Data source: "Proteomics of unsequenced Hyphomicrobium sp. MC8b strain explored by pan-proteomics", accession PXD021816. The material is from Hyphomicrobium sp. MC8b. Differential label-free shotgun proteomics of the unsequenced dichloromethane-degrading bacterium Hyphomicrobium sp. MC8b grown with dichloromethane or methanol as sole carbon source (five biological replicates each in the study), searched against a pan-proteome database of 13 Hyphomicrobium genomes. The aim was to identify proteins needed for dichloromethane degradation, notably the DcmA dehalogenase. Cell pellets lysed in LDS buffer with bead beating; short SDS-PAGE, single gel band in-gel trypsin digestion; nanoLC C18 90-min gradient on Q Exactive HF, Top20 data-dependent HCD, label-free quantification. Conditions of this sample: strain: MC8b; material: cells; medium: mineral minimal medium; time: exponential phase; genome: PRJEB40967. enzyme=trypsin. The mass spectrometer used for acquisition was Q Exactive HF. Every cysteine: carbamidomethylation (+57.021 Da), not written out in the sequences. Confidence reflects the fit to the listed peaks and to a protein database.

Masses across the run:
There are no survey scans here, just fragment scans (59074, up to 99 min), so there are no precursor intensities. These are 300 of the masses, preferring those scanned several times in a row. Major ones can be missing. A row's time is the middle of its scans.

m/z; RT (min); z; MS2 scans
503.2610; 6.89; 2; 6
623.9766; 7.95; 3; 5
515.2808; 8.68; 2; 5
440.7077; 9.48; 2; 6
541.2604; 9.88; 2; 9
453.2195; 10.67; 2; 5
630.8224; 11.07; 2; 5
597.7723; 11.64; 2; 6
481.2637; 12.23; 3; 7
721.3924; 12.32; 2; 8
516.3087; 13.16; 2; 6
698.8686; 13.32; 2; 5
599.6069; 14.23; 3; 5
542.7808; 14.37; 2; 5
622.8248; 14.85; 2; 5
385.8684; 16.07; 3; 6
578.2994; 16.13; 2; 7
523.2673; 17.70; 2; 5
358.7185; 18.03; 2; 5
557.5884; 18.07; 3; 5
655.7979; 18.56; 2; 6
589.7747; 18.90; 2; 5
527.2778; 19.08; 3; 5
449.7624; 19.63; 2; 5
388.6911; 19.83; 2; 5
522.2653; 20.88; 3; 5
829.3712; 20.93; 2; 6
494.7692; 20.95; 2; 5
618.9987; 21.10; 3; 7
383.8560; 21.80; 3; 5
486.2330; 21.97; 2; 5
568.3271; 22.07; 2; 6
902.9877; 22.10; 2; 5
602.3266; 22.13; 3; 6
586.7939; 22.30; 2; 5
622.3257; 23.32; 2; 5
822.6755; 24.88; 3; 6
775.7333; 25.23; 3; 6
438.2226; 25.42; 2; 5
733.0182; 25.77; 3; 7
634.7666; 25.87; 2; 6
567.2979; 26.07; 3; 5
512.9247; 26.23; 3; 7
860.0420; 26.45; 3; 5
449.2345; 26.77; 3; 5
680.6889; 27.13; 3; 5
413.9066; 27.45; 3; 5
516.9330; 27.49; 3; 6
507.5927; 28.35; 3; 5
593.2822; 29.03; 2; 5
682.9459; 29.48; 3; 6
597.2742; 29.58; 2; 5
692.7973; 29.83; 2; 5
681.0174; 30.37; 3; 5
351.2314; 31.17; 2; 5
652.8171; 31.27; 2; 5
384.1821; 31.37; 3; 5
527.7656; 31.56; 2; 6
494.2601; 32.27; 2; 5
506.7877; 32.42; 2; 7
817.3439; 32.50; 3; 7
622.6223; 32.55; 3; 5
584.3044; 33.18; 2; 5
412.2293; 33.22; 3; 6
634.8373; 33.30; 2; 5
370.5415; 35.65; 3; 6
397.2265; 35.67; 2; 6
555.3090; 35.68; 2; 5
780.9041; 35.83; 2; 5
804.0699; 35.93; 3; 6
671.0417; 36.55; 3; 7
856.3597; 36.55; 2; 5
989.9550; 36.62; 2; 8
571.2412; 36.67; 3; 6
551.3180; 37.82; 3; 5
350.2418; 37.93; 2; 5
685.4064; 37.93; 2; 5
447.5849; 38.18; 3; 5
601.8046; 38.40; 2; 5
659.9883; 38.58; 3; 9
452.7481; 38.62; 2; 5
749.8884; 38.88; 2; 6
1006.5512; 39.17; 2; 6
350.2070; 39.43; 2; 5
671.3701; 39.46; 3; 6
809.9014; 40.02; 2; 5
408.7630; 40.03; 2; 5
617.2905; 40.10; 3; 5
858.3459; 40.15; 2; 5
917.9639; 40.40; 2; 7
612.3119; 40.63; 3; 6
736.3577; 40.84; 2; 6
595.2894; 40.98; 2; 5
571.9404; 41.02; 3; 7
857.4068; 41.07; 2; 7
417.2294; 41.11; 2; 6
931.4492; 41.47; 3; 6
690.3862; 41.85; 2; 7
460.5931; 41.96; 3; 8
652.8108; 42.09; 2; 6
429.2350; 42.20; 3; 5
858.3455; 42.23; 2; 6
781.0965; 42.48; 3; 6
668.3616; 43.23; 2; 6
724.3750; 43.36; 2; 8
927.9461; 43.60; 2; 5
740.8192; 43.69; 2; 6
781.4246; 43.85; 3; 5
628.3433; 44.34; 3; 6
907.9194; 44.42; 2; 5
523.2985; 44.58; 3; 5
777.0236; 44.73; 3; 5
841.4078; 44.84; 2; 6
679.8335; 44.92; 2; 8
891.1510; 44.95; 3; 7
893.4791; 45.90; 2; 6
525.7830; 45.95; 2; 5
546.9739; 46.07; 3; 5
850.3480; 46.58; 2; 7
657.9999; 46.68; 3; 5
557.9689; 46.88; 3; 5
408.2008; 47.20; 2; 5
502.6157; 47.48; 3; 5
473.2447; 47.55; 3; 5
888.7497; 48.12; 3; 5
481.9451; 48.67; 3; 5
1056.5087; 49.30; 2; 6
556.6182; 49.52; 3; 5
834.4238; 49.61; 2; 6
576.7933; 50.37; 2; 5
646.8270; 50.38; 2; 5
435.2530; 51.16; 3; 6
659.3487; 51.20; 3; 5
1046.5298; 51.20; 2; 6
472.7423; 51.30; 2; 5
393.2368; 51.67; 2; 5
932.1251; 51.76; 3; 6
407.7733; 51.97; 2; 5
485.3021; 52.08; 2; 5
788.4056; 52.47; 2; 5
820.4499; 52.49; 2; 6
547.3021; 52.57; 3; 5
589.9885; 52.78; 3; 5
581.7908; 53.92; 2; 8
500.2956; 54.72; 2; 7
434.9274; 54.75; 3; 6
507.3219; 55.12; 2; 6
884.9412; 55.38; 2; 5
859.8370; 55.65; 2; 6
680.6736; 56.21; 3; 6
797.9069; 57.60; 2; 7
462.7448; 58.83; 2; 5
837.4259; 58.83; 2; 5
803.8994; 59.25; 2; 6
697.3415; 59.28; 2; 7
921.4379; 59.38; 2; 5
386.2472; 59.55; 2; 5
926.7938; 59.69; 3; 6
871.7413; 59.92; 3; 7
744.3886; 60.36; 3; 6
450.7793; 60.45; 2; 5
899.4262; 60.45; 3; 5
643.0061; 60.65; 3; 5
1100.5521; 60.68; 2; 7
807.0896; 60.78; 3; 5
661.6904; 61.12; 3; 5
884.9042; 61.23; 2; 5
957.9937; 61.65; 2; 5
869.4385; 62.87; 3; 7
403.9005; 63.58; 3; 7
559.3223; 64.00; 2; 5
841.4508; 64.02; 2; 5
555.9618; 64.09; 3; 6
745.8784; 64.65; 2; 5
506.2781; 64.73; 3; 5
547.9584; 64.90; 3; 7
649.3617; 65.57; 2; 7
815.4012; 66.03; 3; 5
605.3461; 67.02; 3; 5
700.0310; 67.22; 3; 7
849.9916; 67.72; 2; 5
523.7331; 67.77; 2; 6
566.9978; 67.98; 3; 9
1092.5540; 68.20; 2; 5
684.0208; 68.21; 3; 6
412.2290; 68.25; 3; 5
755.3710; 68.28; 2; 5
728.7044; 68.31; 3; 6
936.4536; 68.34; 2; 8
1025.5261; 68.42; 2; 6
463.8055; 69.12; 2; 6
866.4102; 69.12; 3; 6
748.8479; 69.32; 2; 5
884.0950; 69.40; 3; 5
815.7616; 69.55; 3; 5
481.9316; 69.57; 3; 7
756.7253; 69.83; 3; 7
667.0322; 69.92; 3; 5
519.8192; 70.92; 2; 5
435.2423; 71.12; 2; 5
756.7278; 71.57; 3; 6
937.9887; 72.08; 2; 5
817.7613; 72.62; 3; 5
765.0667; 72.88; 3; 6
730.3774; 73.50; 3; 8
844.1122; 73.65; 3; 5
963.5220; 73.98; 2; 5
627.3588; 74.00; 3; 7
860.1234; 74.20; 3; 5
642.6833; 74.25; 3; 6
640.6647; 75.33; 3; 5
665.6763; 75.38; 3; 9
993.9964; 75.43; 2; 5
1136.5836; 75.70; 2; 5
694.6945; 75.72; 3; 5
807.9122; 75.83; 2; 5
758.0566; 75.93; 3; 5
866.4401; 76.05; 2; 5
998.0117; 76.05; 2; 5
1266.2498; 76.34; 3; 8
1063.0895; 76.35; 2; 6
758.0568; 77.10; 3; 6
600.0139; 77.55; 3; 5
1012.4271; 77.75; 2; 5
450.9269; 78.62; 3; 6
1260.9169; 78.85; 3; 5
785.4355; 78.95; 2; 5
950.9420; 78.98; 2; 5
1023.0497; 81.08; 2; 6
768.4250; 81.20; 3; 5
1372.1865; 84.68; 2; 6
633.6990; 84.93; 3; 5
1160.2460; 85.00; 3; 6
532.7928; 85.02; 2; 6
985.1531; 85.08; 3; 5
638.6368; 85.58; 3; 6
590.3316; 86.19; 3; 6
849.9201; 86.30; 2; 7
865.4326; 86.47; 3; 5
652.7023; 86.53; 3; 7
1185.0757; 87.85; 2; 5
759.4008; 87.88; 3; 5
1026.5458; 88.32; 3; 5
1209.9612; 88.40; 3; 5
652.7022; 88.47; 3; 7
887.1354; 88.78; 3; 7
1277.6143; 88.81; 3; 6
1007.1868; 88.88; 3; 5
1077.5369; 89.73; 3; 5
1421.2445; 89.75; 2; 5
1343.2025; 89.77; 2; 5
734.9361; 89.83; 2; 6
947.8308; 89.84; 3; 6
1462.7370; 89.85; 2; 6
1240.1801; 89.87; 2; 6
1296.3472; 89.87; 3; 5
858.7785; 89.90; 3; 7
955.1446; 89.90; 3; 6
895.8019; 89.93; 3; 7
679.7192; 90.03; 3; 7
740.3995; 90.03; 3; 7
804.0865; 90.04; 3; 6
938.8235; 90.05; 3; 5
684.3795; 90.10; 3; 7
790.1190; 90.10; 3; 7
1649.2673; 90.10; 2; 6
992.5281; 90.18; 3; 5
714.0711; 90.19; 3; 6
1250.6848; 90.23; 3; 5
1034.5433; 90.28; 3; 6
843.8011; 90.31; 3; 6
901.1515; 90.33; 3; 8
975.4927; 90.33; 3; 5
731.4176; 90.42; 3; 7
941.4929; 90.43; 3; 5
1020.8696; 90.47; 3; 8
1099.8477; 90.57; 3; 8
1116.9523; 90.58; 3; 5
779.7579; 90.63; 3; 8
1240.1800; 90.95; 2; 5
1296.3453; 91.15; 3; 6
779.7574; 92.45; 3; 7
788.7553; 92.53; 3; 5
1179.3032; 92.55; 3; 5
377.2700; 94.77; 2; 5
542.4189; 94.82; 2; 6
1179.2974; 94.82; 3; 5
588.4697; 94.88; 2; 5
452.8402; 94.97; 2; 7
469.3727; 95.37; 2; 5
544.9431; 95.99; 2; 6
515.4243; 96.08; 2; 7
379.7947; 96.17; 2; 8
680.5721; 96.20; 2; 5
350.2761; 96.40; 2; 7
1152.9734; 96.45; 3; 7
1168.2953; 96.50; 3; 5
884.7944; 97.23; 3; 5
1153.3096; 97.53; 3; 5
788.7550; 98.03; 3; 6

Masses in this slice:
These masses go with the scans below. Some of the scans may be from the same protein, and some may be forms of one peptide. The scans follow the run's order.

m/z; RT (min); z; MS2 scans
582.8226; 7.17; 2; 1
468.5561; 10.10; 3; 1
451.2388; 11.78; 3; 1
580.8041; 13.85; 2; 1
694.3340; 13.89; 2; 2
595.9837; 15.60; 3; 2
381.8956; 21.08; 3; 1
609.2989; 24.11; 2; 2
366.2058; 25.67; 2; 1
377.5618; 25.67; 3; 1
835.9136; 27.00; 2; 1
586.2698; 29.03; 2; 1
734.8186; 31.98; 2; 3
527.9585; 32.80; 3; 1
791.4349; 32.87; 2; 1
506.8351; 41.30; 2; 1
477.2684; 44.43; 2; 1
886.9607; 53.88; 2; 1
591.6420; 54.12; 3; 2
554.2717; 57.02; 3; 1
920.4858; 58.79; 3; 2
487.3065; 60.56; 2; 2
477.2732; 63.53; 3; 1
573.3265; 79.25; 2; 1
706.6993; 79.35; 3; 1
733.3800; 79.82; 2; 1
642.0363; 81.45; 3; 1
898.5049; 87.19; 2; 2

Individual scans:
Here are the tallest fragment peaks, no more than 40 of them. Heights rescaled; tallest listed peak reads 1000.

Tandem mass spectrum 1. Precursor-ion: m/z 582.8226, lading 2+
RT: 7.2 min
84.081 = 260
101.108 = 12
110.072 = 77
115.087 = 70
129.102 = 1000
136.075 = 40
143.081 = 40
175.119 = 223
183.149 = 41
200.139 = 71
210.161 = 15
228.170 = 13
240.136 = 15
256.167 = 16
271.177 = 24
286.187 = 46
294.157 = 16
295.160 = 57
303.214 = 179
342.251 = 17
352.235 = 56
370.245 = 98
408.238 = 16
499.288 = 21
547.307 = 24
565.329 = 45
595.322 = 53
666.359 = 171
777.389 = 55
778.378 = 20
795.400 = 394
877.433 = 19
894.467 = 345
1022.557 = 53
Annotated peaks: 175.12 = y1 +R | 303.21 = y2 +K | 595.32 = y4 +YE | 666.36 = y5 +A | 795.40 = y6 +E | 894.47 = y7 +V | 1022.56 = y8 +K | 547.31 = y9++ +A | 143.08 = b2 +AA | 271.18 = b3 +K | 370.25 = b4 +V | 499.29 = b5 +E | 286.19 = y2-NH3 | 777.39 = y6-H2O | 778.38 = y6-NH3 | 877.43 = y7-NH3 | 352.24 = b4-H2O | 115.09 = a2 | 342.25 = a4 | 200.14 = internal AK | 228.17 = internal KV | 84.08 = imm K-NH3 | 101.11 = imm K | 136.08 = imm Y
Plausible peptides:
  AAKVEAYEKR | 99%
Protein: Isoleucine--tRNA ligase (ileS, A0A1I7NLR8, Hyphomicrobium facile)

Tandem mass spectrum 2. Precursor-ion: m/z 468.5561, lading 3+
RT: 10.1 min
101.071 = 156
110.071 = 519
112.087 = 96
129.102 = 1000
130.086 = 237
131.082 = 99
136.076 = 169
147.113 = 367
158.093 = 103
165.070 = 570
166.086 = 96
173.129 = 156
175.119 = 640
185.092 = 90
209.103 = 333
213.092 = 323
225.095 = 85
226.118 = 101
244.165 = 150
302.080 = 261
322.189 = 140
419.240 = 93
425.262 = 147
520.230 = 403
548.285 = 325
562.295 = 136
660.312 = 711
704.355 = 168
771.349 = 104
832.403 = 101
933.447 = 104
Annotated peaks: 175.12 = y1 +R | 520.23 = y4 +GQC | 704.36 = y6 +AL | 832.40 = y7 +Q | 933.45 = y8 +T | 771.35 = b7 | 158.09 = y1-NH3 | 101.07 = imm Q | 110.07 = imm H | 112.09 = imm R-NH3
Plausible peptides:
  VM(ox)SHTQALGQCR | 99%
Protein: prephenate dehydratase (SAMN04488557_0470, A0A1I7MVI7, Hyphomicrobium facile)

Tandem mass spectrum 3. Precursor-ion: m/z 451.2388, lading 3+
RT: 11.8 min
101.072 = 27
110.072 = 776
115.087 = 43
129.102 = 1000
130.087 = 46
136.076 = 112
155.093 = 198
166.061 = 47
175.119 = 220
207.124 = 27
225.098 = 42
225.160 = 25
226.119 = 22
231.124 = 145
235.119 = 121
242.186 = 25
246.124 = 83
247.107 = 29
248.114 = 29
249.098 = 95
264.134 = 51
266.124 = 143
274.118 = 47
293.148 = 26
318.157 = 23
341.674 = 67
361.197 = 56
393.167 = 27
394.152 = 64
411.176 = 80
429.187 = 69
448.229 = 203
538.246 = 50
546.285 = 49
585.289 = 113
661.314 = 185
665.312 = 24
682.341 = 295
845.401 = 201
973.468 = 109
Annotated peaks: 175.12 = y1 +R | 361.20 = y2 +W | 448.23 = y3 +S | 585.29 = y4 +H | 293.15 = y4++ | 682.34 = y5 +P | 341.67 = y5++ | 845.40 = y6 +Y | 973.47 = y7 +Q | 242.19 = b2 +LK | 665.31 = y5-NH3 | 225.16 = b2-NH3 | 207.12 = internal PH-CO | 225.10 = internal HS | 235.12 = internal PH | 246.12 = internal SW-CO | 266.12 = internal HQ | 274.12 = internal SW | 393.17 = internal HSW-H2O | 411.18 = internal HSW | 429.19 = internal HQY | 101.07 = imm Q | 110.07 = imm H | 136.08 = imm Y
Plausible peptides:
  LKHQYPHSWR | 99%
Protein: Isoleucine--tRNA ligase (ileS, A0A1I7NLR8, Hyphomicrobium facile)

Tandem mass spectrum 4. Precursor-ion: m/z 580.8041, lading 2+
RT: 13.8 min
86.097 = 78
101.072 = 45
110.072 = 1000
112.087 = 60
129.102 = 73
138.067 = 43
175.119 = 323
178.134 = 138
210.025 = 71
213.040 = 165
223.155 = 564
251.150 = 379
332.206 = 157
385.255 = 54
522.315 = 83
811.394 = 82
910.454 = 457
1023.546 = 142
Annotated peaks: 175.12 = y1 +R | 385.26 = y3 +PL | 522.32 = y4 +H | 811.39 = y6 +CE | 910.45 = y7 +V | 1023.55 = y8 +L | 251.15 = b2 +HL | 332.21 = b3-H2O | 223.16 = a2 | 86.10 = imm L/I | 110.07 = imm H | 112.09 = imm R-NH3
Plausible peptides:
  HLVCEHPLR | 99%
Protein: Isoleucine--tRNA ligase (ileS, A0A1I7NLR8, Hyphomicrobium facile)

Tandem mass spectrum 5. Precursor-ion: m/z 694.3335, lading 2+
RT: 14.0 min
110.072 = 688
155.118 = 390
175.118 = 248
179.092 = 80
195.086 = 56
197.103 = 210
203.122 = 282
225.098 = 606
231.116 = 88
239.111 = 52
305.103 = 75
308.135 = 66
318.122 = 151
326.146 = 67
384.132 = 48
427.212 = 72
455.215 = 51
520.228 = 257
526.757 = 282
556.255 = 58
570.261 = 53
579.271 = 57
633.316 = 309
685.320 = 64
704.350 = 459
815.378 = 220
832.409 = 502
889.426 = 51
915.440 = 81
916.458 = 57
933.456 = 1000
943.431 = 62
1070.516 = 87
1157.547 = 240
Compared with scan 2, this peptide measures about 15.99 Da lighter. Shared peaks include that scan's y1, y4, y6, y7 and y8.
Annotated peaks: 175.12 = y1 +R | 520.23 = y4 +GQC | 633.32 = y5 +L | 704.35 = y6 +A | 832.41 = y7 +Q | 933.46 = y8 +T | 1070.52 = y9 +H | 1157.55 = y10 +S | 579.27 = y10++ | 231.12 = b2 +VM | 556.26 = b5 +SHT | 318.12 = y2-NH3 | 815.38 = y7-NH3 | 915.44 = y8-H2O | 526.76 = y9-H2O++ | 203.12 = a2 | 685.32 = parent-H2O++ | 197.10 = internal SH-CO | 225.10 = internal SH | 239.11 = internal HT | 308.14 = internal SHT-H2O | 326.15 = internal SHT | 110.07 = imm H
Plausible peptides:
  VMSHTQALGQCR | 99%
Protein: prephenate dehydratase (SAMN04488557_0470, A0A1I7MVI7, Hyphomicrobium facile)

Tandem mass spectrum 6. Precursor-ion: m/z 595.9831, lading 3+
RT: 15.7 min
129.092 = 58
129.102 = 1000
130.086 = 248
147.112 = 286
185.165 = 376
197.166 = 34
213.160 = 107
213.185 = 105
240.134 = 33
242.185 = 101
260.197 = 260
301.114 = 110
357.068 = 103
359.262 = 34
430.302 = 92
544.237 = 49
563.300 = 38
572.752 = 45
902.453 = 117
Annotated peaks: 147.11 = y1 +K | 260.20 = y2 +I | 359.26 = y3 +V | 430.30 = y4 +A | 902.45 = y9 | 213.16 = b2 +VL | 129.10 = y1-H2O | 130.09 = y1-NH3 | 242.19 = y2-H2O | 185.17 = a2 | 301.11 = internal ENG
Plausible peptides:
  VLKENGDKGDANDAVIK | 90%
Protein: Isoleucine--tRNA ligase (ileS, A0A1I7NLR8, Hyphomicrobium facile)

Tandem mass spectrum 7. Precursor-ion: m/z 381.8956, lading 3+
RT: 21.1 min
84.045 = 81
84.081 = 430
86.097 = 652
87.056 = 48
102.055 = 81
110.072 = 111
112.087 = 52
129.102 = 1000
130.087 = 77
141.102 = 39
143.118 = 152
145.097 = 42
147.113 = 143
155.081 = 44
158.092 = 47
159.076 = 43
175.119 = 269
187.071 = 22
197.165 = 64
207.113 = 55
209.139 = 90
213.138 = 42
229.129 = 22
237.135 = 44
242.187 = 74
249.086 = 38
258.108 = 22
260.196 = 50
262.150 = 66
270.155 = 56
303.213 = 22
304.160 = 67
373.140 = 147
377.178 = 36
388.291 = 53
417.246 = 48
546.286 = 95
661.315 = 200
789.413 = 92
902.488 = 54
Annotated peaks: 175.12 = y1 +R | 262.15 = y2 +S | 789.41 = y7 | 902.49 = y8 +I | 242.19 = b2 +KI | 158.09 = y1-NH3 | 84.05 = imm E-H2O | 84.08 = imm K-NH3 | 86.10 = imm L/I | 102.06 = imm E | 112.09 = imm R-NH3
Plausible peptides:
  KIIADLEVSR | 90%

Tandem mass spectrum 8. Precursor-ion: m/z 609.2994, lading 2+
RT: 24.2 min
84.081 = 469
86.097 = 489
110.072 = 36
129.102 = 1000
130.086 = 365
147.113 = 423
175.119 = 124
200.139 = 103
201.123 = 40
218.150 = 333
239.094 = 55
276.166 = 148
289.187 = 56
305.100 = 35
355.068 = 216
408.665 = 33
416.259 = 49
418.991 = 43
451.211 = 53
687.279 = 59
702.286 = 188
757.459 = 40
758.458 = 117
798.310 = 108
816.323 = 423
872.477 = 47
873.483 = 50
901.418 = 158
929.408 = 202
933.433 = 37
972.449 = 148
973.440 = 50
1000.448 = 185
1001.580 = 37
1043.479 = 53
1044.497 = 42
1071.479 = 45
Annotated peaks: 147.11 = y1 +K | 218.15 = y2 +A | 289.19 = y3 +A | 702.29 = b5 | 816.32 = b6 +N | 408.67 = b6++ | 929.41 = b7 +L | 1000.45 = b8 +A | 1071.48 = b9 +A | 129.10 = y1-H2O | 130.09 = y1-NH3 | 200.14 = y2-H2O | 201.12 = y2-NH3 | 798.31 = b6-H2O | 901.42 = a7 | 972.45 = a8 | 84.08 = imm K-NH3 | 86.10 = imm L/I
Plausible peptides:
  EWRDDNLAAK | 90%
Protein: Isoleucine--tRNA ligase (ileS, A0A1I7NLR8, Hyphomicrobium facile)

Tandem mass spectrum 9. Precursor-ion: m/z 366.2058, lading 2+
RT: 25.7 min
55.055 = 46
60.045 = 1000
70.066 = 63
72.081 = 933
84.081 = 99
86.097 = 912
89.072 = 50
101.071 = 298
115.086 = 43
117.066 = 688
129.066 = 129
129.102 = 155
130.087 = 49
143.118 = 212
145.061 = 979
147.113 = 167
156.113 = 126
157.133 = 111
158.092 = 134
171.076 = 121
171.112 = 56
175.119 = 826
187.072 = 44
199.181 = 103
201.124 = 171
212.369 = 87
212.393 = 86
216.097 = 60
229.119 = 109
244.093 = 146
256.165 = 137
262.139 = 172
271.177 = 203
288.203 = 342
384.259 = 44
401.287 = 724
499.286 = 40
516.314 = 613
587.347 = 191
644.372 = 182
Annotated peaks: 175.12 = y1 +R | 288.20 = y2 +L | 401.29 = y3 +I | 516.31 = y4 +D | 587.35 = y5 +A | 644.37 = y6 +G | 145.06 = b2 +SG | 216.10 = b3 +A | 158.09 = y1-NH3 | 271.18 = y2-NH3 | 384.26 = y3-NH3 | 499.29 = y4-NH3 | 60.05 = a1 | 117.07 = a2 | 101.07 = internal GA-CO | 129.07 = internal GA | 187.07 = internal AD | 201.12 = internal DI-CO | 229.12 = internal DI | 244.09 = internal GAD | 86.10 = imm L/I
Plausible peptides:
  SGADILR | 99%
Protein: Isoleucine--tRNA ligase (ileS, A0A1I7NLR8, Hyphomicrobium facile)

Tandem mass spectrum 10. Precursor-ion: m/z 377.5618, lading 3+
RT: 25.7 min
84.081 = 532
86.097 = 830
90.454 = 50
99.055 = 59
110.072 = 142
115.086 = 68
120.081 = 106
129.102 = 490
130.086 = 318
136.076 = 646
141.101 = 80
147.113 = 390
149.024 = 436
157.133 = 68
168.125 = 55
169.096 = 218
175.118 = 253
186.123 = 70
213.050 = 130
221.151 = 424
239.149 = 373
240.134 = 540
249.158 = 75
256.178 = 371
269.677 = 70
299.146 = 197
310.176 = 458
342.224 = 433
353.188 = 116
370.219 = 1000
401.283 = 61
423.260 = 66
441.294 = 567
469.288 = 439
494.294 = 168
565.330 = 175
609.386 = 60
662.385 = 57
Annotated peaks: 147.11 = y1 +K | 310.18 = y2 +Y | 423.26 = y3 +L | 494.29 = y4 +A | 565.33 = y5 +A | 662.39 = y6 +P | 256.18 = b2 +VR | 370.22 = b3 +N | 469.29 = b4 +V | 129.10 = y1-H2O | 130.09 = y1-NH3 | 239.15 = b2-NH3 | 120.08 = b2-NH3++ | 342.22 = a3 | 441.29 = a4 | 141.10 = internal PA-CO | 169.10 = internal PA | 240.13 = internal PAA | 84.08 = imm K-NH3 | 86.10 = imm L/I | 136.08 = imm Y
Plausible peptides:
  VRNVPAALYK | 99%
Protein: prephenate dehydratase (SAMN04488557_0470, A0A1I7MVI7, Hyphomicrobium facile)

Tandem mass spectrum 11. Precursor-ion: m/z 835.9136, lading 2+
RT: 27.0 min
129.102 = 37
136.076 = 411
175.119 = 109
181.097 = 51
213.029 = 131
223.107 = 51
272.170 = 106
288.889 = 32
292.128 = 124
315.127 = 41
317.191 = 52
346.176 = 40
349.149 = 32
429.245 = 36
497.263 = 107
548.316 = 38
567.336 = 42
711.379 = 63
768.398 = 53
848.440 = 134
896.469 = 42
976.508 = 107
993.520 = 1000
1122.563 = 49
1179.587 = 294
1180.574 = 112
Annotated peaks: 175.12 = y1 +R | 317.19 = y3 +AA | 567.34 = y5 +HL | 896.47 = y9 | 993.52 = y10 +P | 497.26 = y10++ | 1122.56 = y11 +E | 1179.59 = y12 +G | 346.18 = b3-H2O | 292.13 = internal YQ | 315.13 = internal QGE | 349.15 = internal YQG | 136.08 = imm Y
Plausible peptides:
  ISYQGEPGANSHLAAR | 99%
Protein: prephenate dehydratase (SAMN04488557_0470, A0A1I7MVI7, Hyphomicrobium facile)

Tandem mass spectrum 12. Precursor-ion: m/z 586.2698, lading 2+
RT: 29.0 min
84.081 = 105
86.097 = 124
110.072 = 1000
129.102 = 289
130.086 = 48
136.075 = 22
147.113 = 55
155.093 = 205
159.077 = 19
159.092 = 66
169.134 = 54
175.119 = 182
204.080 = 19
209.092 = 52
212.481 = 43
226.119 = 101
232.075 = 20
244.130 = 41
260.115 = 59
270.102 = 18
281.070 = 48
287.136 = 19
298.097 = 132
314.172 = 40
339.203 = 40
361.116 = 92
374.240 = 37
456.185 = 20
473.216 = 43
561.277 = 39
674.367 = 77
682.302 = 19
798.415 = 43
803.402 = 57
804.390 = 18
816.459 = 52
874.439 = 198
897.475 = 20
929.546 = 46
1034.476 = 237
Annotated peaks: 175.12 = y1 +R | 561.28 = y4 +AWE | 674.37 = y5 +L | 803.40 = y6 +E | 874.44 = y7 +A | 1034.48 = y8 +C | 298.10 = b2 +HC | 682.30 = b6 | 287.14 = y2-NH3 | 473.22 = y3-NH3 | 270.10 = a2 | 204.08 = internal CA-CO | 232.08 = internal CA | 314.17 = internal AEL | 361.12 = internal CAE | 86.10 = imm L/I | 110.07 = imm H | 159.09 = imm W
Plausible peptides:
  HCAELAWER | 99%
Protein: Carboxymethylenebutenolidase (SAMN04488557_0411, A0A1I7MV61, Hyphomicrobium facile)

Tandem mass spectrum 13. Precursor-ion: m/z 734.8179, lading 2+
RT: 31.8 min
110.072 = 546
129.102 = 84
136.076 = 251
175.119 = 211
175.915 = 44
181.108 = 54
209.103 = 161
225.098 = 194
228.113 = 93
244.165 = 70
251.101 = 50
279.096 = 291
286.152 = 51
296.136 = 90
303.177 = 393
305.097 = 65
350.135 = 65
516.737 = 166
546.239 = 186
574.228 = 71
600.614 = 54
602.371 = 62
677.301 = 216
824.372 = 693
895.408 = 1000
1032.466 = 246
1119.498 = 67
Annotated peaks: 175.12 = y1 +R | 303.18 = y2 +Q | 677.30 = y5 +MNE | 824.37 = y6 +F | 895.41 = y7 +A | 1032.47 = y8 +H | 516.74 = y8++ | 1119.50 = y9 +S | 279.10 = b2 +YD | 350.14 = b3 +A | 574.23 = b5 +SH | 286.15 = y2-NH3 | 251.10 = a2 | 181.11 = internal HA-CO | 209.10 = internal HA | 225.10 = internal SH | 296.14 = internal ASH | 110.07 = imm H | 136.08 = imm Y
Plausible peptides:
  YDASHAFMNEQR | 99%
Protein: Carboxymethylenebutenolidase (SAMN04488557_0411, A0A1I7MV61, Hyphomicrobium facile)

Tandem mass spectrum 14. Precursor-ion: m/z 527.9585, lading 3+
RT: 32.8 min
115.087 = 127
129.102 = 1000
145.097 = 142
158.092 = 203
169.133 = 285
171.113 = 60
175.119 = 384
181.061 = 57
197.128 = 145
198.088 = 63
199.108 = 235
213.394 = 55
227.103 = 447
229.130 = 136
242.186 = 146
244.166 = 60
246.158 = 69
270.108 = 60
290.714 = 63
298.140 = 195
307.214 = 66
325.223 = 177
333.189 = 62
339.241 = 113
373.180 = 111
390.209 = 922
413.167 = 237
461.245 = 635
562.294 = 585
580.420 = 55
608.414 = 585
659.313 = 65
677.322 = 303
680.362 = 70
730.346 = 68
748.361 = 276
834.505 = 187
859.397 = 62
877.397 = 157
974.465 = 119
Annotated peaks: 175.12 = y1 +R | 246.16 = y2 +A | 333.19 = y3 +S | 390.21 = y4 +G | 461.25 = y5 +A | 562.29 = y6 +T | 677.32 = y7 +D | 748.36 = y8 +A | 877.40 = y9 +E | 974.47 = y10 +P | 171.11 = b2 +LG | 608.41 = b6 | 834.51 = b8 +PE | 158.09 = y1-NH3 | 229.13 = y2-NH3 | 373.18 = y4-NH3 | 659.31 = y7-H2O | 730.35 = y8-H2O | 859.40 = y9-H2O | 580.42 = a6 | 169.13 = internal PV-CO | 197.13 = internal PV | 199.11 = internal PE-CO | 227.10 = internal PE | 242.19 = internal LK | 298.14 = internal PEA | 325.22 = internal KPV | 339.24 = internal LKP | 413.17 = internal PEAD
Plausible peptides:
  LGLKPVPEADTAGSAR | 99%
Protein: prephenate dehydratase (SAMN04488557_0470, A0A1I7MVI7, Hyphomicrobium facile)

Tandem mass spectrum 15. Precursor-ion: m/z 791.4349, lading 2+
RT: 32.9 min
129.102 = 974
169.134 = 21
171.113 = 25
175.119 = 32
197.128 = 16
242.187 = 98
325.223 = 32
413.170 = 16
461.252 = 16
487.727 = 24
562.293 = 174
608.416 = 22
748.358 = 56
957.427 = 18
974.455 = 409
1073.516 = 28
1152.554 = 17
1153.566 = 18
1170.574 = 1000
Same neutral mass as scan 14, at another charge and at about the same time. Shared peaks include scan 14's b2, b6, y1, y5, y6, y8 and y10.
Annotated peaks: 175.12 = y1 +R | 461.25 = y5 | 562.29 = y6 +T | 748.36 = y8 +AD | 974.46 = y10 +PE | 487.73 = y10++ | 1073.52 = y11 +V | 1170.57 = y12 +P | 171.11 = b2 +LG | 608.42 = b6 | 957.43 = y10-NH3 | 1152.55 = y12-H2O | 1153.57 = y12-NH3 | 169.13 = internal PV-CO | 197.13 = internal PV | 242.19 = internal LK | 325.22 = internal KPV
Plausible peptides:
  LGLKPVPEADTAGSAR | 99%
Protein: prephenate dehydratase (SAMN04488557_0470, A0A1I7MVI7, Hyphomicrobium facile)

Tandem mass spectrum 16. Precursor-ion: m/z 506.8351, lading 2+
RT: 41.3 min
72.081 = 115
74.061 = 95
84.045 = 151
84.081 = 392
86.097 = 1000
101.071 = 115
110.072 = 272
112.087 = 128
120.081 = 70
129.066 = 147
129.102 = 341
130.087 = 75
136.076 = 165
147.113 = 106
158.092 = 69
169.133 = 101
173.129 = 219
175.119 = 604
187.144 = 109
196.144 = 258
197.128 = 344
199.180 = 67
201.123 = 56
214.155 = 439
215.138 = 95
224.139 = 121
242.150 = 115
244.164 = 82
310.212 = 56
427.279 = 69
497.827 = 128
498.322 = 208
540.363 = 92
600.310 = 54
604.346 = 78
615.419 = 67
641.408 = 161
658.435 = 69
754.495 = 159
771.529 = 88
Annotated peaks: 175.12 = y1 +R | 658.44 = y5 | 771.53 = y6 +L | 242.15 = b2 +QI | 158.09 = y1-NH3 | 427.28 = y3-NH3 | 540.36 = y4-NH3 | 641.41 = y5-NH3 | 754.50 = y6-NH3 | 224.14 = b2-H2O | 101.07 = a1 | 214.16 = a2 | 497.83 = parent-H2O++ | 498.32 = parent-NH3++ | 187.14 = internal LT-CO | 197.13 = internal LT-H2O | 215.14 = internal LT | 74.06 = imm T | 84.05 = imm Q-NH3 | 86.10 = imm L/I | 112.09 = imm R-NH3
Plausible peptides:
  QILTILRR | 90%

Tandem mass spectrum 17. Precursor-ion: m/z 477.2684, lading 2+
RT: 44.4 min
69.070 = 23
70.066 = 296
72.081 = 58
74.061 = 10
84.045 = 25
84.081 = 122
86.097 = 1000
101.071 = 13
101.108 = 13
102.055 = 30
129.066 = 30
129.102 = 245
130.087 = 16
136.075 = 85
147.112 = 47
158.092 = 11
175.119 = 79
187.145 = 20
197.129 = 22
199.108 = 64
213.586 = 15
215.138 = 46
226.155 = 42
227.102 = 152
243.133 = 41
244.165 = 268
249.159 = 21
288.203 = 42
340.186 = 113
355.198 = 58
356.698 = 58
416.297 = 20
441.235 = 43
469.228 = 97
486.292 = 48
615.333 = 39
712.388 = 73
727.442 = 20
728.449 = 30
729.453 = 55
Annotated peaks: 147.11 = y1 +K | 244.17 = y2 +P | 486.29 = y4 +LE | 615.33 = y5 +E | 712.39 = y6 +P | 356.70 = y6++ | 129.07 = b2 +AG | 129.10 = y1-H2O | 130.09 = y1-NH3 | 226.16 = y2-H2O | 355.20 = y3-H2O | 101.07 = a2 | 199.11 = internal PE-CO | 215.14 = internal EL-CO | 227.10 = internal PE | 243.13 = internal EL | 340.19 = internal LPE | 469.23 = internal PELE | 70.07 = imm P | 84.05 = imm E-H2O | 84.08 = imm K-NH3 | 86.10 = imm L/I | 101.11 = imm K | 102.06 = imm E
Plausible peptides:
  AGLPELEPK | 95%
Protein: Isoleucine--tRNA ligase (ileS, A0A1I7NLR8, Hyphomicrobium facile)

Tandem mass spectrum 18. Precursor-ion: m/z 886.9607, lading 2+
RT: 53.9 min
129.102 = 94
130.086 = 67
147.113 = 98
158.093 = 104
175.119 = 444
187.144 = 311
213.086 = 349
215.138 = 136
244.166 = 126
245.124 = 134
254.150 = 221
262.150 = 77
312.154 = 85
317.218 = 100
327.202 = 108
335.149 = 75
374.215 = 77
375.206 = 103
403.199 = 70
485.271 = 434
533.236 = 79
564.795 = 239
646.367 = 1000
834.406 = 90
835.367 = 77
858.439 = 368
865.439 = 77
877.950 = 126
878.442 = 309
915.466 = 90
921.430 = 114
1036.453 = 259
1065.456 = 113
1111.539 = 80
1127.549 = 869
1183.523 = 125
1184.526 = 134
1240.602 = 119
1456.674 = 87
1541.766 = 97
Annotated peaks: 175.12 = y1 +R | 262.15 = y2 +S | 646.37 = y5 +WVV | 858.44 = y7 +PD | 564.80 = y9++ +NR | 215.14 = b2 +IT | 403.20 = b4 +GM | 915.47 = b8 | 1127.55 = b10 +PD | 158.09 = y1-NH3 | 245.12 = y2-NH3 | 1240.60 = y10-NH3 | 1541.77 = y13-NH3 | 254.15 = b3-H2O | 187.14 = a2 | 244.17 = a3 | 375.21 = a4 | 877.95 = parent-H2O++ | 878.44 = parent-NH3++ | 213.09 = internal PD
Plausible peptides:
  ITGMIENRPDWVVSR | 99%
Protein: a variant or close relative of Isoleucine--tRNA ligase (ileS, A0A1I7NLR8, Hyphomicrobium facile)

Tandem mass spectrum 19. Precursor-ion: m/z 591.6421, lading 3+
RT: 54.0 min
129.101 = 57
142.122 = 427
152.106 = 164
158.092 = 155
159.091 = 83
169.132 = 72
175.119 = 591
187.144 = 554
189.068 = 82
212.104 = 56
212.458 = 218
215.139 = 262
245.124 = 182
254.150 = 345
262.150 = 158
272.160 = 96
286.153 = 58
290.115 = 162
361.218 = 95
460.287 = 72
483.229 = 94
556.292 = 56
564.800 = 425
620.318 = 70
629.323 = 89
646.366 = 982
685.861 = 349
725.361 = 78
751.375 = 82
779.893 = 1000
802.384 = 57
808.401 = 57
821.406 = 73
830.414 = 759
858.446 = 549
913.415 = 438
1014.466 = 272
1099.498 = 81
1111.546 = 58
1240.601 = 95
The same neutral mass as scan 18, at another charge and at about the same time. Recurring here: that scan's b2, y1, y2, y5, y7 and y9++.
Annotated peaks: 175.12 = y1 +R | 262.15 = y2 +S | 361.22 = y3 +V | 460.29 = y4 +V | 646.37 = y5 +W | 858.45 = y7 +PD | 564.80 = y9++ +NR | 629.32 = y10++ +E | 685.86 = y11++ +I | 751.38 = y12++ +M | 779.89 = y13++ +G | 830.41 = y14++ +T | 215.14 = b2 +IT | 272.16 = b3 +G | 158.09 = y1-NH3 | 245.12 = y2-NH3 | 1240.60 = y10-NH3 | 620.32 = y10-H2O++ | 821.41 = y14-H2O++ | 254.15 = b3-H2O | 187.14 = a2 | 189.07 = internal GM | 286.15 = internal WV | 290.12 = internal TGM | 483.23 = internal NRPD | 159.09 = imm W
Plausible peptides:
  ITGMIENRPDWVVSR | 99%
Protein: a variant or close relative of Isoleucine--tRNA ligase (ileS, A0A1I7NLR8, Hyphomicrobium facile)

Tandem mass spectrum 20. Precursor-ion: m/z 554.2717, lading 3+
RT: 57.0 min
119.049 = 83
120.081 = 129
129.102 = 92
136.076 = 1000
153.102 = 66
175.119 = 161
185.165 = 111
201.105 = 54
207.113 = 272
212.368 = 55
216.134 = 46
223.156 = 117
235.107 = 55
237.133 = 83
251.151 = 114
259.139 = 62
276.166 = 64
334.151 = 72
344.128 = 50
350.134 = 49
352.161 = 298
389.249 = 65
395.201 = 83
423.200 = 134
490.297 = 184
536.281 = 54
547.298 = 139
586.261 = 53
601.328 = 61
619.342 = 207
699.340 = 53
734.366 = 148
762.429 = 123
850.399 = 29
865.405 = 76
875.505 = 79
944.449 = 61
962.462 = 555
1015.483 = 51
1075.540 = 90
Annotated peaks: 175.12 = y1 +R | 276.17 = y2 +T | 389.25 = y3 +L | 490.30 = y4 +T | 619.34 = y5 +E | 734.37 = y6 +D | 865.41 = y7 +M | 962.46 = y8 +P | 1075.54 = y9 +L | 235.11 = b2 +YA | 350.13 = b3 +D | 586.26 = b5 +VH | 699.34 = b6 +L | 259.14 = y2-NH3 | 601.33 = y5-H2O | 944.45 = y8-H2O | 207.11 = a2 | 223.16 = internal HL-CO | 237.13 = internal VH | 251.15 = internal HL | 344.13 = internal PMD | 352.16 = internal DVH | 423.20 = internal ADVH | 136.08 = imm Y
Plausible peptides:
  YADVHLPMDETLTR | 99%
Protein: Imidazoleglycerol-phosphate dehydratase (hisB, A0A1I7NT62, Hyphomicrobium facile)

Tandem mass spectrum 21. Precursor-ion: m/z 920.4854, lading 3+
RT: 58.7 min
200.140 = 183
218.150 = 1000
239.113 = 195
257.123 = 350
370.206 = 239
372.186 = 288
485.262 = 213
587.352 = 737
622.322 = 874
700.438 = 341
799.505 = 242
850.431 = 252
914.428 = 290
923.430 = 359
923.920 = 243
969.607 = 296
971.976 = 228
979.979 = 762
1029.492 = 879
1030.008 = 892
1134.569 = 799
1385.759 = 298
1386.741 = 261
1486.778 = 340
Annotated peaks: 218.15 = y2 +AK | 587.35 = y6 | 700.44 = y7 +I | 799.51 = y8 +V | 969.61 = y10 +GI | 1385.76 = y14 | 200.14 = b2 +AK | 372.19 = b4 +GD | 485.26 = b5 +L | 622.32 = b6 +H | 850.43 = b8 +ID | 1134.57 = b10 +FH | 923.43 = b17++ | 979.98 = b18++ +I | 1029.49 = b19++ +V | 914.43 = b17-H2O++ | 239.11 = internal HT | 257.12 = internal GQA | 370.21 = internal IGQA
Plausible peptides:
  AKGDLHIDFHHTAEDTGIVIGQAIAK selected as M+2 | 99%
Protein: Imidazoleglycerol-phosphate dehydratase (hisB, A0A1I7NT62, Hyphomicrobium facile)

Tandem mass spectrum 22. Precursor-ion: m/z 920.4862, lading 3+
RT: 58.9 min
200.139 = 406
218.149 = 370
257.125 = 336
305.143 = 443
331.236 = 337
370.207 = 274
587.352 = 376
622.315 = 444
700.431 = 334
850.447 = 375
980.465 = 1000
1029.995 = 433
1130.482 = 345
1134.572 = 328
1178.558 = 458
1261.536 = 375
Annotated peaks: 218.15 = y2 +AK | 331.24 = y3 +I | 587.35 = y6 +GQA | 700.43 = y7 +I | 200.14 = b2 +AK | 850.45 = b8 | 1134.57 = b10 +FH | 980.47 = b9-NH3 | 257.13 = internal GQA | 370.21 = internal IGQA
Plausible peptides:
  AKGDLHIDFHHTAEDTGIVIGQAIAK selected as M+2 | 90%
Protein: Imidazoleglycerol-phosphate dehydratase (hisB, A0A1I7NT62, Hyphomicrobium facile)

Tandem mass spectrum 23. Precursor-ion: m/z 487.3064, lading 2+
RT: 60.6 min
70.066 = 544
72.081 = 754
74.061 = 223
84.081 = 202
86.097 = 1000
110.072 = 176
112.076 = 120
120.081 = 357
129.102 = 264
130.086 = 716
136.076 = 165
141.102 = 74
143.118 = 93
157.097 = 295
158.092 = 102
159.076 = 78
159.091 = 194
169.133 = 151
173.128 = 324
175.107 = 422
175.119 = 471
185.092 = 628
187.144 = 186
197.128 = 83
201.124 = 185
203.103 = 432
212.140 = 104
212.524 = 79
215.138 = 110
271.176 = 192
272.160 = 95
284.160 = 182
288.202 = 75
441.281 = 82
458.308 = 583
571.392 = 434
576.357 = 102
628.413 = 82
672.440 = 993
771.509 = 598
Annotated peaks: 175.12 = y1 +R | 288.20 = y2 +L | 458.31 = y4 +GL | 571.39 = y5 +L | 672.44 = y6 +T | 771.51 = y7 +V | 203.10 = b2 +TT | 158.09 = y1-NH3 | 271.18 = y2-NH3 | 441.28 = y4-NH3 | 185.09 = b2-H2O | 284.16 = b3-H2O | 74.06 = a1 | 175.11 = a2 | 173.13 = internal TV-CO | 187.14 = internal TL-CO | 197.13 = internal TL-H2O | 201.12 = internal TV | 215.14 = internal TL | 272.16 = internal TLG | 72.08 = imm V | 86.10 = imm L/I
Plausible peptides:
  TTVTLGLLR | 99%
Protein: Hydrogenobyrinate a,c-diamide synthase (cobB, A0A1I7MW16, Hyphomicrobium facile)

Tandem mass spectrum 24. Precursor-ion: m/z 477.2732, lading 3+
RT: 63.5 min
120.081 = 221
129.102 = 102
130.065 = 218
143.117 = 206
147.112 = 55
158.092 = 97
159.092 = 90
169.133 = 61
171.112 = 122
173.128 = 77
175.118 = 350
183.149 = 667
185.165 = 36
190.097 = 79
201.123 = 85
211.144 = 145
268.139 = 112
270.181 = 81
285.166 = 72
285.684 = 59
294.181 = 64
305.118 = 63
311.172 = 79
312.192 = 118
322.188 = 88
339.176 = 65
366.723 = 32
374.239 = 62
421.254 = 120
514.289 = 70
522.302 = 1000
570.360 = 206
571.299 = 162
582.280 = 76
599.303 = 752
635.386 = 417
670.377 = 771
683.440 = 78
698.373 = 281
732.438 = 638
Annotated peaks: 175.12 = y1 +R | 322.19 = y2 +F | 421.25 = y3 +V | 522.30 = y4 +T | 635.39 = y5 +I | 732.44 = y6 +P | 366.72 = y6++ | 285.17 = b2 +QR | 599.30 = b5 +AWG | 698.37 = b6 +V | 158.09 = y1-NH3 | 268.14 = b2-NH3 | 339.18 = b3-NH3 | 582.28 = b5-NH3 | 670.38 = a6 | 173.13 = internal TV-CO | 183.15 = internal PI-CO | 201.12 = internal TV | 211.14 = internal PI | 294.18 = internal PIT-H2O | 312.19 = internal PIT | 120.08 = imm F | 159.09 = imm W
Plausible peptides:
  QRAWGVPITVFR | 99%
Protein: Isoleucine--tRNA ligase (ileS, A0A1I7NLR8, Hyphomicrobium facile)

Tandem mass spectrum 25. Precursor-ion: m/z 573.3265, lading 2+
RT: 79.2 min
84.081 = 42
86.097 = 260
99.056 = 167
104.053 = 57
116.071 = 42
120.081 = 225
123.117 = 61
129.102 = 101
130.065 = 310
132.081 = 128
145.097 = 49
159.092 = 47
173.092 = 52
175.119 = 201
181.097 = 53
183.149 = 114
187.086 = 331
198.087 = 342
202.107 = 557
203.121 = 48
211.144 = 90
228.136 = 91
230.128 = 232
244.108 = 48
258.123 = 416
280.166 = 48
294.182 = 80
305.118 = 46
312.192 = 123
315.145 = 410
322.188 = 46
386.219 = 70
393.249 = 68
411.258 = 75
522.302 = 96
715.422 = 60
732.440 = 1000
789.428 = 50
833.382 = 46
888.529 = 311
Against scan 24, the neutral mass is about 284.16 Da lighter. The peaks in common include that scan's y1, y2, y4 and y6. Shifted by that mass: scan 24's b5 to 315.15 (b3 here).
Annotated peaks: 175.12 = y1 +R | 322.19 = y2 +F | 522.30 = y4 +TV | 732.44 = y6 +PI | 888.53 = y8 +GV | 258.12 = b2 +AW | 315.15 = b3 +G | 230.13 = a2 | 183.15 = internal PI-CO | 211.14 = internal PI | 244.11 = internal WG | 294.18 = internal PIT-H2O | 312.19 = internal PIT | 411.26 = internal VPIT | 86.10 = imm L/I | 120.08 = imm F | 159.09 = imm W
Plausible peptides:
  AWGVPITVFR | 99%
Protein: Isoleucine--tRNA ligase (ileS, A0A1I7NLR8, Hyphomicrobium facile)

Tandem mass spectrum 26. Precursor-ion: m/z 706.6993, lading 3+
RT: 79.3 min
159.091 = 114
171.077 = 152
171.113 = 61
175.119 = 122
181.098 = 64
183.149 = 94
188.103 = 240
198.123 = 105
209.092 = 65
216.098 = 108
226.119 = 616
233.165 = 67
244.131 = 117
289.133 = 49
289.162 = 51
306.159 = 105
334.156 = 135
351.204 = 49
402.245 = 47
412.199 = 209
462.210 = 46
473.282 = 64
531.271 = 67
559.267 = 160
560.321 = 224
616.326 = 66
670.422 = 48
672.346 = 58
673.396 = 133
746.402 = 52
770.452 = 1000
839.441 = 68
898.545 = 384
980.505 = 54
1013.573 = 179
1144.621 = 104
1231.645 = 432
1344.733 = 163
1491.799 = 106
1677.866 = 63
Annotated peaks: 402.25 = y4 | 673.40 = y7 +LAS | 770.45 = y8 +P | 898.55 = y9 +K | 1013.57 = y10 +D | 1231.65 = y12 +AM(ox) | 616.33 = y12++ | 1344.73 = y13 +I | 1491.80 = y14 +F | 746.40 = y14++ | 1677.87 = y15 +W | 839.44 = y15++ | 216.10 = b2 +NT | 188.10 = a2 | 198.12 = internal PQ-CO | 226.12 = internal PQ | 244.13 = internal DK | 306.16 = internal WF-CO | 334.16 = internal WF | 412.20 = internal PQW | 462.21 = internal QWF | 559.27 = internal PQWF | 672.35 = internal PQWFI | 159.09 = imm W
Plausible peptides:
  NTPQWFIAM(ox)DKPLASGGRL | 98%
Protein: Isoleucine--tRNA ligase (ileS, A0A1I7NLR8, Hyphomicrobium facile)

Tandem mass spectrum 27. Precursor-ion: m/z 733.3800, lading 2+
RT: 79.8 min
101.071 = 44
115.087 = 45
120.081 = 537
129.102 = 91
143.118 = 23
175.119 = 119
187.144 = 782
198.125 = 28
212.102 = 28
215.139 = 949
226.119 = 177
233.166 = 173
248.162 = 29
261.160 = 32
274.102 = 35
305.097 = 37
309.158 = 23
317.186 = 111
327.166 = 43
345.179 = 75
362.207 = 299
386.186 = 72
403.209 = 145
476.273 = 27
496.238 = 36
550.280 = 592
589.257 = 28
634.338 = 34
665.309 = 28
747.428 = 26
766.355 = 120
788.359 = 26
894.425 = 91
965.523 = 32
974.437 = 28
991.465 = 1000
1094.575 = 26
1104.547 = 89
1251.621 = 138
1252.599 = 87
Annotated peaks: 175.12 = y1 +R | 403.21 = y3 +PM | 550.28 = y4 +F | 665.31 = y5 +D | 766.36 = y6 +T | 991.47 = y8 +PQ | 496.24 = y8++ | 1104.55 = y9 +L | 1251.62 = y10 +F | 215.14 = b2 +TL | 362.21 = b3 +F | 386.19 = y3-NH3 | 974.44 = y8-NH3 | 187.14 = a2 | 198.13 = internal PQ-CO | 226.12 = internal PQ | 233.17 = internal LF-CO | 261.16 = internal LF | 309.16 = internal PQT-H2O | 327.17 = internal PQT | 101.07 = imm Q | 120.08 = imm F
Plausible peptides:
  TLFLPQTDFPMR | 99%
Protein: a variant or close relative of Isoleucine--tRNA ligase (ileS, A0A1I7NLR8, Hyphomicrobium facile)

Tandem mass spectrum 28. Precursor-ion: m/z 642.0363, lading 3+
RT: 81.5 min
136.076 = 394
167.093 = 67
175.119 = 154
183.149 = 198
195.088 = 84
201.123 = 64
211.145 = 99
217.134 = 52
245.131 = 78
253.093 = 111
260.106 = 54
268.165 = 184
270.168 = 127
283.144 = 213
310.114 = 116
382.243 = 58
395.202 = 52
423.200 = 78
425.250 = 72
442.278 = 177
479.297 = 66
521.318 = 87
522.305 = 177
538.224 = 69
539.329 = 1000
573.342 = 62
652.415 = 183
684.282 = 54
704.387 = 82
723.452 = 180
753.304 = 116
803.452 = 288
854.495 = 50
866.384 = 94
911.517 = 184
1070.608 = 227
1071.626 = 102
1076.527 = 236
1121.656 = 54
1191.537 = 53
Annotated peaks: 175.12 = y1 +R | 442.28 = y4 +PGL | 539.33 = y5 +P | 270.17 = y5++ | 652.42 = y6 +I | 723.45 = y7 +A | 854.50 = y8 +M | 911.52 = y9 +G | 1121.66 = y11 +PL | 573.34 = b5 | 704.39 = b6 +M | 803.45 = b7 +V | 1070.61 = b10 +PLG | 425.25 = y4-NH3 | 522.31 = y5-NH3 | 183.15 = internal PL-CO | 201.12 = internal SL | 211.15 = internal PL | 245.13 = internal LM | 260.11 = internal GMA | 268.17 = internal PLG
Plausible peptides:
  KSLMIMVPLGMAIPPGLR | 99%
Protein: Invasion associated locus B family protein (HYPDE_30173, N0B2G8, Hyphomicrobium denitrificans)

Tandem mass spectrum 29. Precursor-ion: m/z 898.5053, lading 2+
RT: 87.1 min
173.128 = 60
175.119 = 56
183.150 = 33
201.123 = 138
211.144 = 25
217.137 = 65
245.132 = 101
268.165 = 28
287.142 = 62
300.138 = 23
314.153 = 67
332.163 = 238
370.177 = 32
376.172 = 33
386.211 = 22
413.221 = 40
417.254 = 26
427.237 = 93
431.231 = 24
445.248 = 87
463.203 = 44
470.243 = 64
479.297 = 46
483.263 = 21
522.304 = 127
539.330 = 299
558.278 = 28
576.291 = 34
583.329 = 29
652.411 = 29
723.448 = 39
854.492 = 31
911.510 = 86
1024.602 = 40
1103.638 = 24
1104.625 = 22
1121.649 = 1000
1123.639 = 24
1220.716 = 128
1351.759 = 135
Compared with scan 28, this peptide measures about 128.09 Da lighter. Recurring here: scan 28's y1, y5, y6, y7, y8, y9 and y11. Shifted by that mass: that scan's b5 to 445.25 (b4 here), b6 to 576.29 (b5 here).
Annotated peaks: 175.12 = y1 +R | 539.33 = y5 | 652.41 = y6 +I | 723.45 = y7 +A | 854.49 = y8 +M | 911.51 = y9 +G | 1024.60 = y10 +L | 1121.65 = y11 +P | 1220.72 = y12 +V | 1351.76 = y13 +M | 201.12 = b2 +SL | 332.16 = b3 +M | 445.25 = b4 +I | 576.29 = b5 +M | 522.30 = y5-NH3 | 1104.63 = y11-NH3 | 314.15 = b3-H2O | 427.24 = b4-H2O | 558.28 = b5-H2O | 173.13 = a2 | 417.25 = a4 | 183.15 = internal PL-CO | 211.14 = internal PL | 217.14 = internal LM-CO | 245.13 = internal LM | 268.17 = internal PLG | 376.17 = internal MIM | 413.22 = internal MAIP | 470.24 = internal PLGMA | 583.33 = internal PLGMAI
Plausible peptides:
  SLMIMVPLGMAIPPGLR | 99%
Protein: Invasion associated locus B family protein (HYPDE_30173, N0B2G8, Hyphomicrobium denitrificans)

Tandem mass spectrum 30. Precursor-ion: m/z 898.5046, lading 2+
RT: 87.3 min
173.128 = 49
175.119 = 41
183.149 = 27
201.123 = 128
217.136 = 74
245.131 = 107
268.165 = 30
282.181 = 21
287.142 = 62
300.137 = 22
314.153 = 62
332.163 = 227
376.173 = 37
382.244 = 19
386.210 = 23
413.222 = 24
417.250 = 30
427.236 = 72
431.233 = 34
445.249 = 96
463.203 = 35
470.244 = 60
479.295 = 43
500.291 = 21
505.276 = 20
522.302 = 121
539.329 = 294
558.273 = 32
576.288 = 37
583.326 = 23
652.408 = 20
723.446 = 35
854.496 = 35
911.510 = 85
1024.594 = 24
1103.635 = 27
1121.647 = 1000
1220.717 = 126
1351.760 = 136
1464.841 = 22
Same precursor as scan 29 and at about the same time. Recurring here: scan 29's y6, y7, y8, y9, y10, y11, y12 and y13.
Annotated peaks: 175.12 = y1 +R | 539.33 = y5 | 652.41 = y6 +I | 723.45 = y7 +A | 854.50 = y8 +M | 911.51 = y9 +G | 1024.59 = y10 +L | 1121.65 = y11 +P | 1220.72 = y12 +V | 1351.76 = y13 +M | 1464.84 = y14 +I | 201.12 = b2 +SL | 332.16 = b3 +M | 445.25 = b4 +I | 576.29 = b5 +M | 522.30 = y5-NH3 | 314.15 = b3-H2O | 427.24 = b4-H2O | 558.27 = b5-H2O | 173.13 = a2 | 417.25 = a4 | 217.14 = internal LM-CO | 245.13 = internal LM | 268.17 = internal PLG | 282.18 = internal AIP | 376.17 = internal MIM | 413.22 = internal MAIP | 470.24 = internal PLGMA | 583.33 = internal PLGMAI
Plausible peptides:
  SLMIMVPLGMAIPPGLR | 99%
Protein: Invasion associated locus B family protein (HYPDE_30173, N0B2G8, Hyphomicrobium denitrificans)

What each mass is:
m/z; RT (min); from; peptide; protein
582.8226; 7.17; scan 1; AAKVEAYEKR; ileS
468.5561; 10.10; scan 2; VM(ox)SHTQALGQCR; prephenate dehydratase (A0A1I7MVI7)
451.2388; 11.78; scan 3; LKHQYPHSWR; ileS
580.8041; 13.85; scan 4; HLVCEHPLR; ileS
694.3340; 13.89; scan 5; VMSHTQALGQCR; prephenate dehydratase (A0A1I7MVI7)
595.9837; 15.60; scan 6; VLKENGDKGDANDAVIK; ileS
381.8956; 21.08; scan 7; KIIADLEVSR; -
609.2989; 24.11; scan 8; EWRDDNLAAK; ileS
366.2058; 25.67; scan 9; SGADILR; ileS
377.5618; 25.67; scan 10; VRNVPAALYK; prephenate dehydratase (A0A1I7MVI7)
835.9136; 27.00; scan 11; ISYQGEPGANSHLAAR; prephenate dehydratase (A0A1I7MVI7)
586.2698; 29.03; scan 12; HCAELAWER; Carboxymethylenebutenolidase (A0A1I7MV61)
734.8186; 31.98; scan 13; YDASHAFMNEQR; Carboxymethylenebutenolidase (A0A1I7MV61)
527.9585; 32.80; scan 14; LGLKPVPEADTAGSAR; prephenate dehydratase (A0A1I7MVI7)
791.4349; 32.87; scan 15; LGLKPVPEADTAGSAR; prephenate dehydratase (A0A1I7MVI7)
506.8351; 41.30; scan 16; QILTILRR; -
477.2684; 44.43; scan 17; AGLPELEPK; ileS
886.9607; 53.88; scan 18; ITGMIENRPDWVVSR; a variant or close relative of ileS
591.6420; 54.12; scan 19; ITGMIENRPDWVVSR; a variant or close relative of ileS
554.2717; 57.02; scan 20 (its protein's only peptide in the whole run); YADVHLPMDETLTR; hisB (rests on one peptide)
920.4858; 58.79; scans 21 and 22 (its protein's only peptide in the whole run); AKGDLHIDFHHTAEDTGIVIGQAIAK selected as M+2; hisB (rests on one peptide)
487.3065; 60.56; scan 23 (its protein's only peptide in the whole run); TTVTLGLLR; cobB (rests on one peptide)
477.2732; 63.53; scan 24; QRAWGVPITVFR; ileS
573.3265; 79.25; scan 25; AWGVPITVFR; ileS
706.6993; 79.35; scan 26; NTPQWFIAM(ox)DKPLASGGRL; ileS
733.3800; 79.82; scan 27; TLFLPQTDFPMR; a variant or close relative of ileS
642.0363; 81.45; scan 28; KSLMIMVPLGMAIPPGLR; Invasion associated locus B family protein (N0B2G8)
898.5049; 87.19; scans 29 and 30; SLMIMVPLGMAIPPGLR; Invasion associated locus B family protein (N0B2G8)

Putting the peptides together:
- Scans 1, 3, 4, 6, 8, 9, 17, 18, 19, 24, 25, 26 and 27: 12 peptides of Isoleucine--tRNA ligase (ileS, A0A1I7NLR8, Hyphomicrobium facile) or of its close relatives.
- Scans 2, 5, 10, 11, 14 and 15: 4 peptides of prephenate dehydratase (SAMN04488557_0470, A0A1I7MVI7, Hyphomicrobium facile). These scans cover residues 14-29, 110-121, 127-142 and 208-217 of its 303 residues.
- Scans 12 and 13: 2 peptides of Carboxymethylenebutenolidase (SAMN04488557_0411, A0A1I7MV61, Hyphomicrobium facile). These scans cover residues 188-199 and 205-213 of its 223 residues.
- Scans 20, 21 and 22: 2 peptides of Imidazoleglycerol-phosphate dehydratase (hisB, A0A1I7NT62, Hyphomicrobium facile). These scans cover residues 65-90 and 101-114 of its 207 residues.
- Scans 28, 29 and 30: 2 peptides of Invasion associated locus B family protein (HYPDE_30173, N0B2G8, Hyphomicrobium denitrificans). These scans cover residues 125-142 of its 292 residues.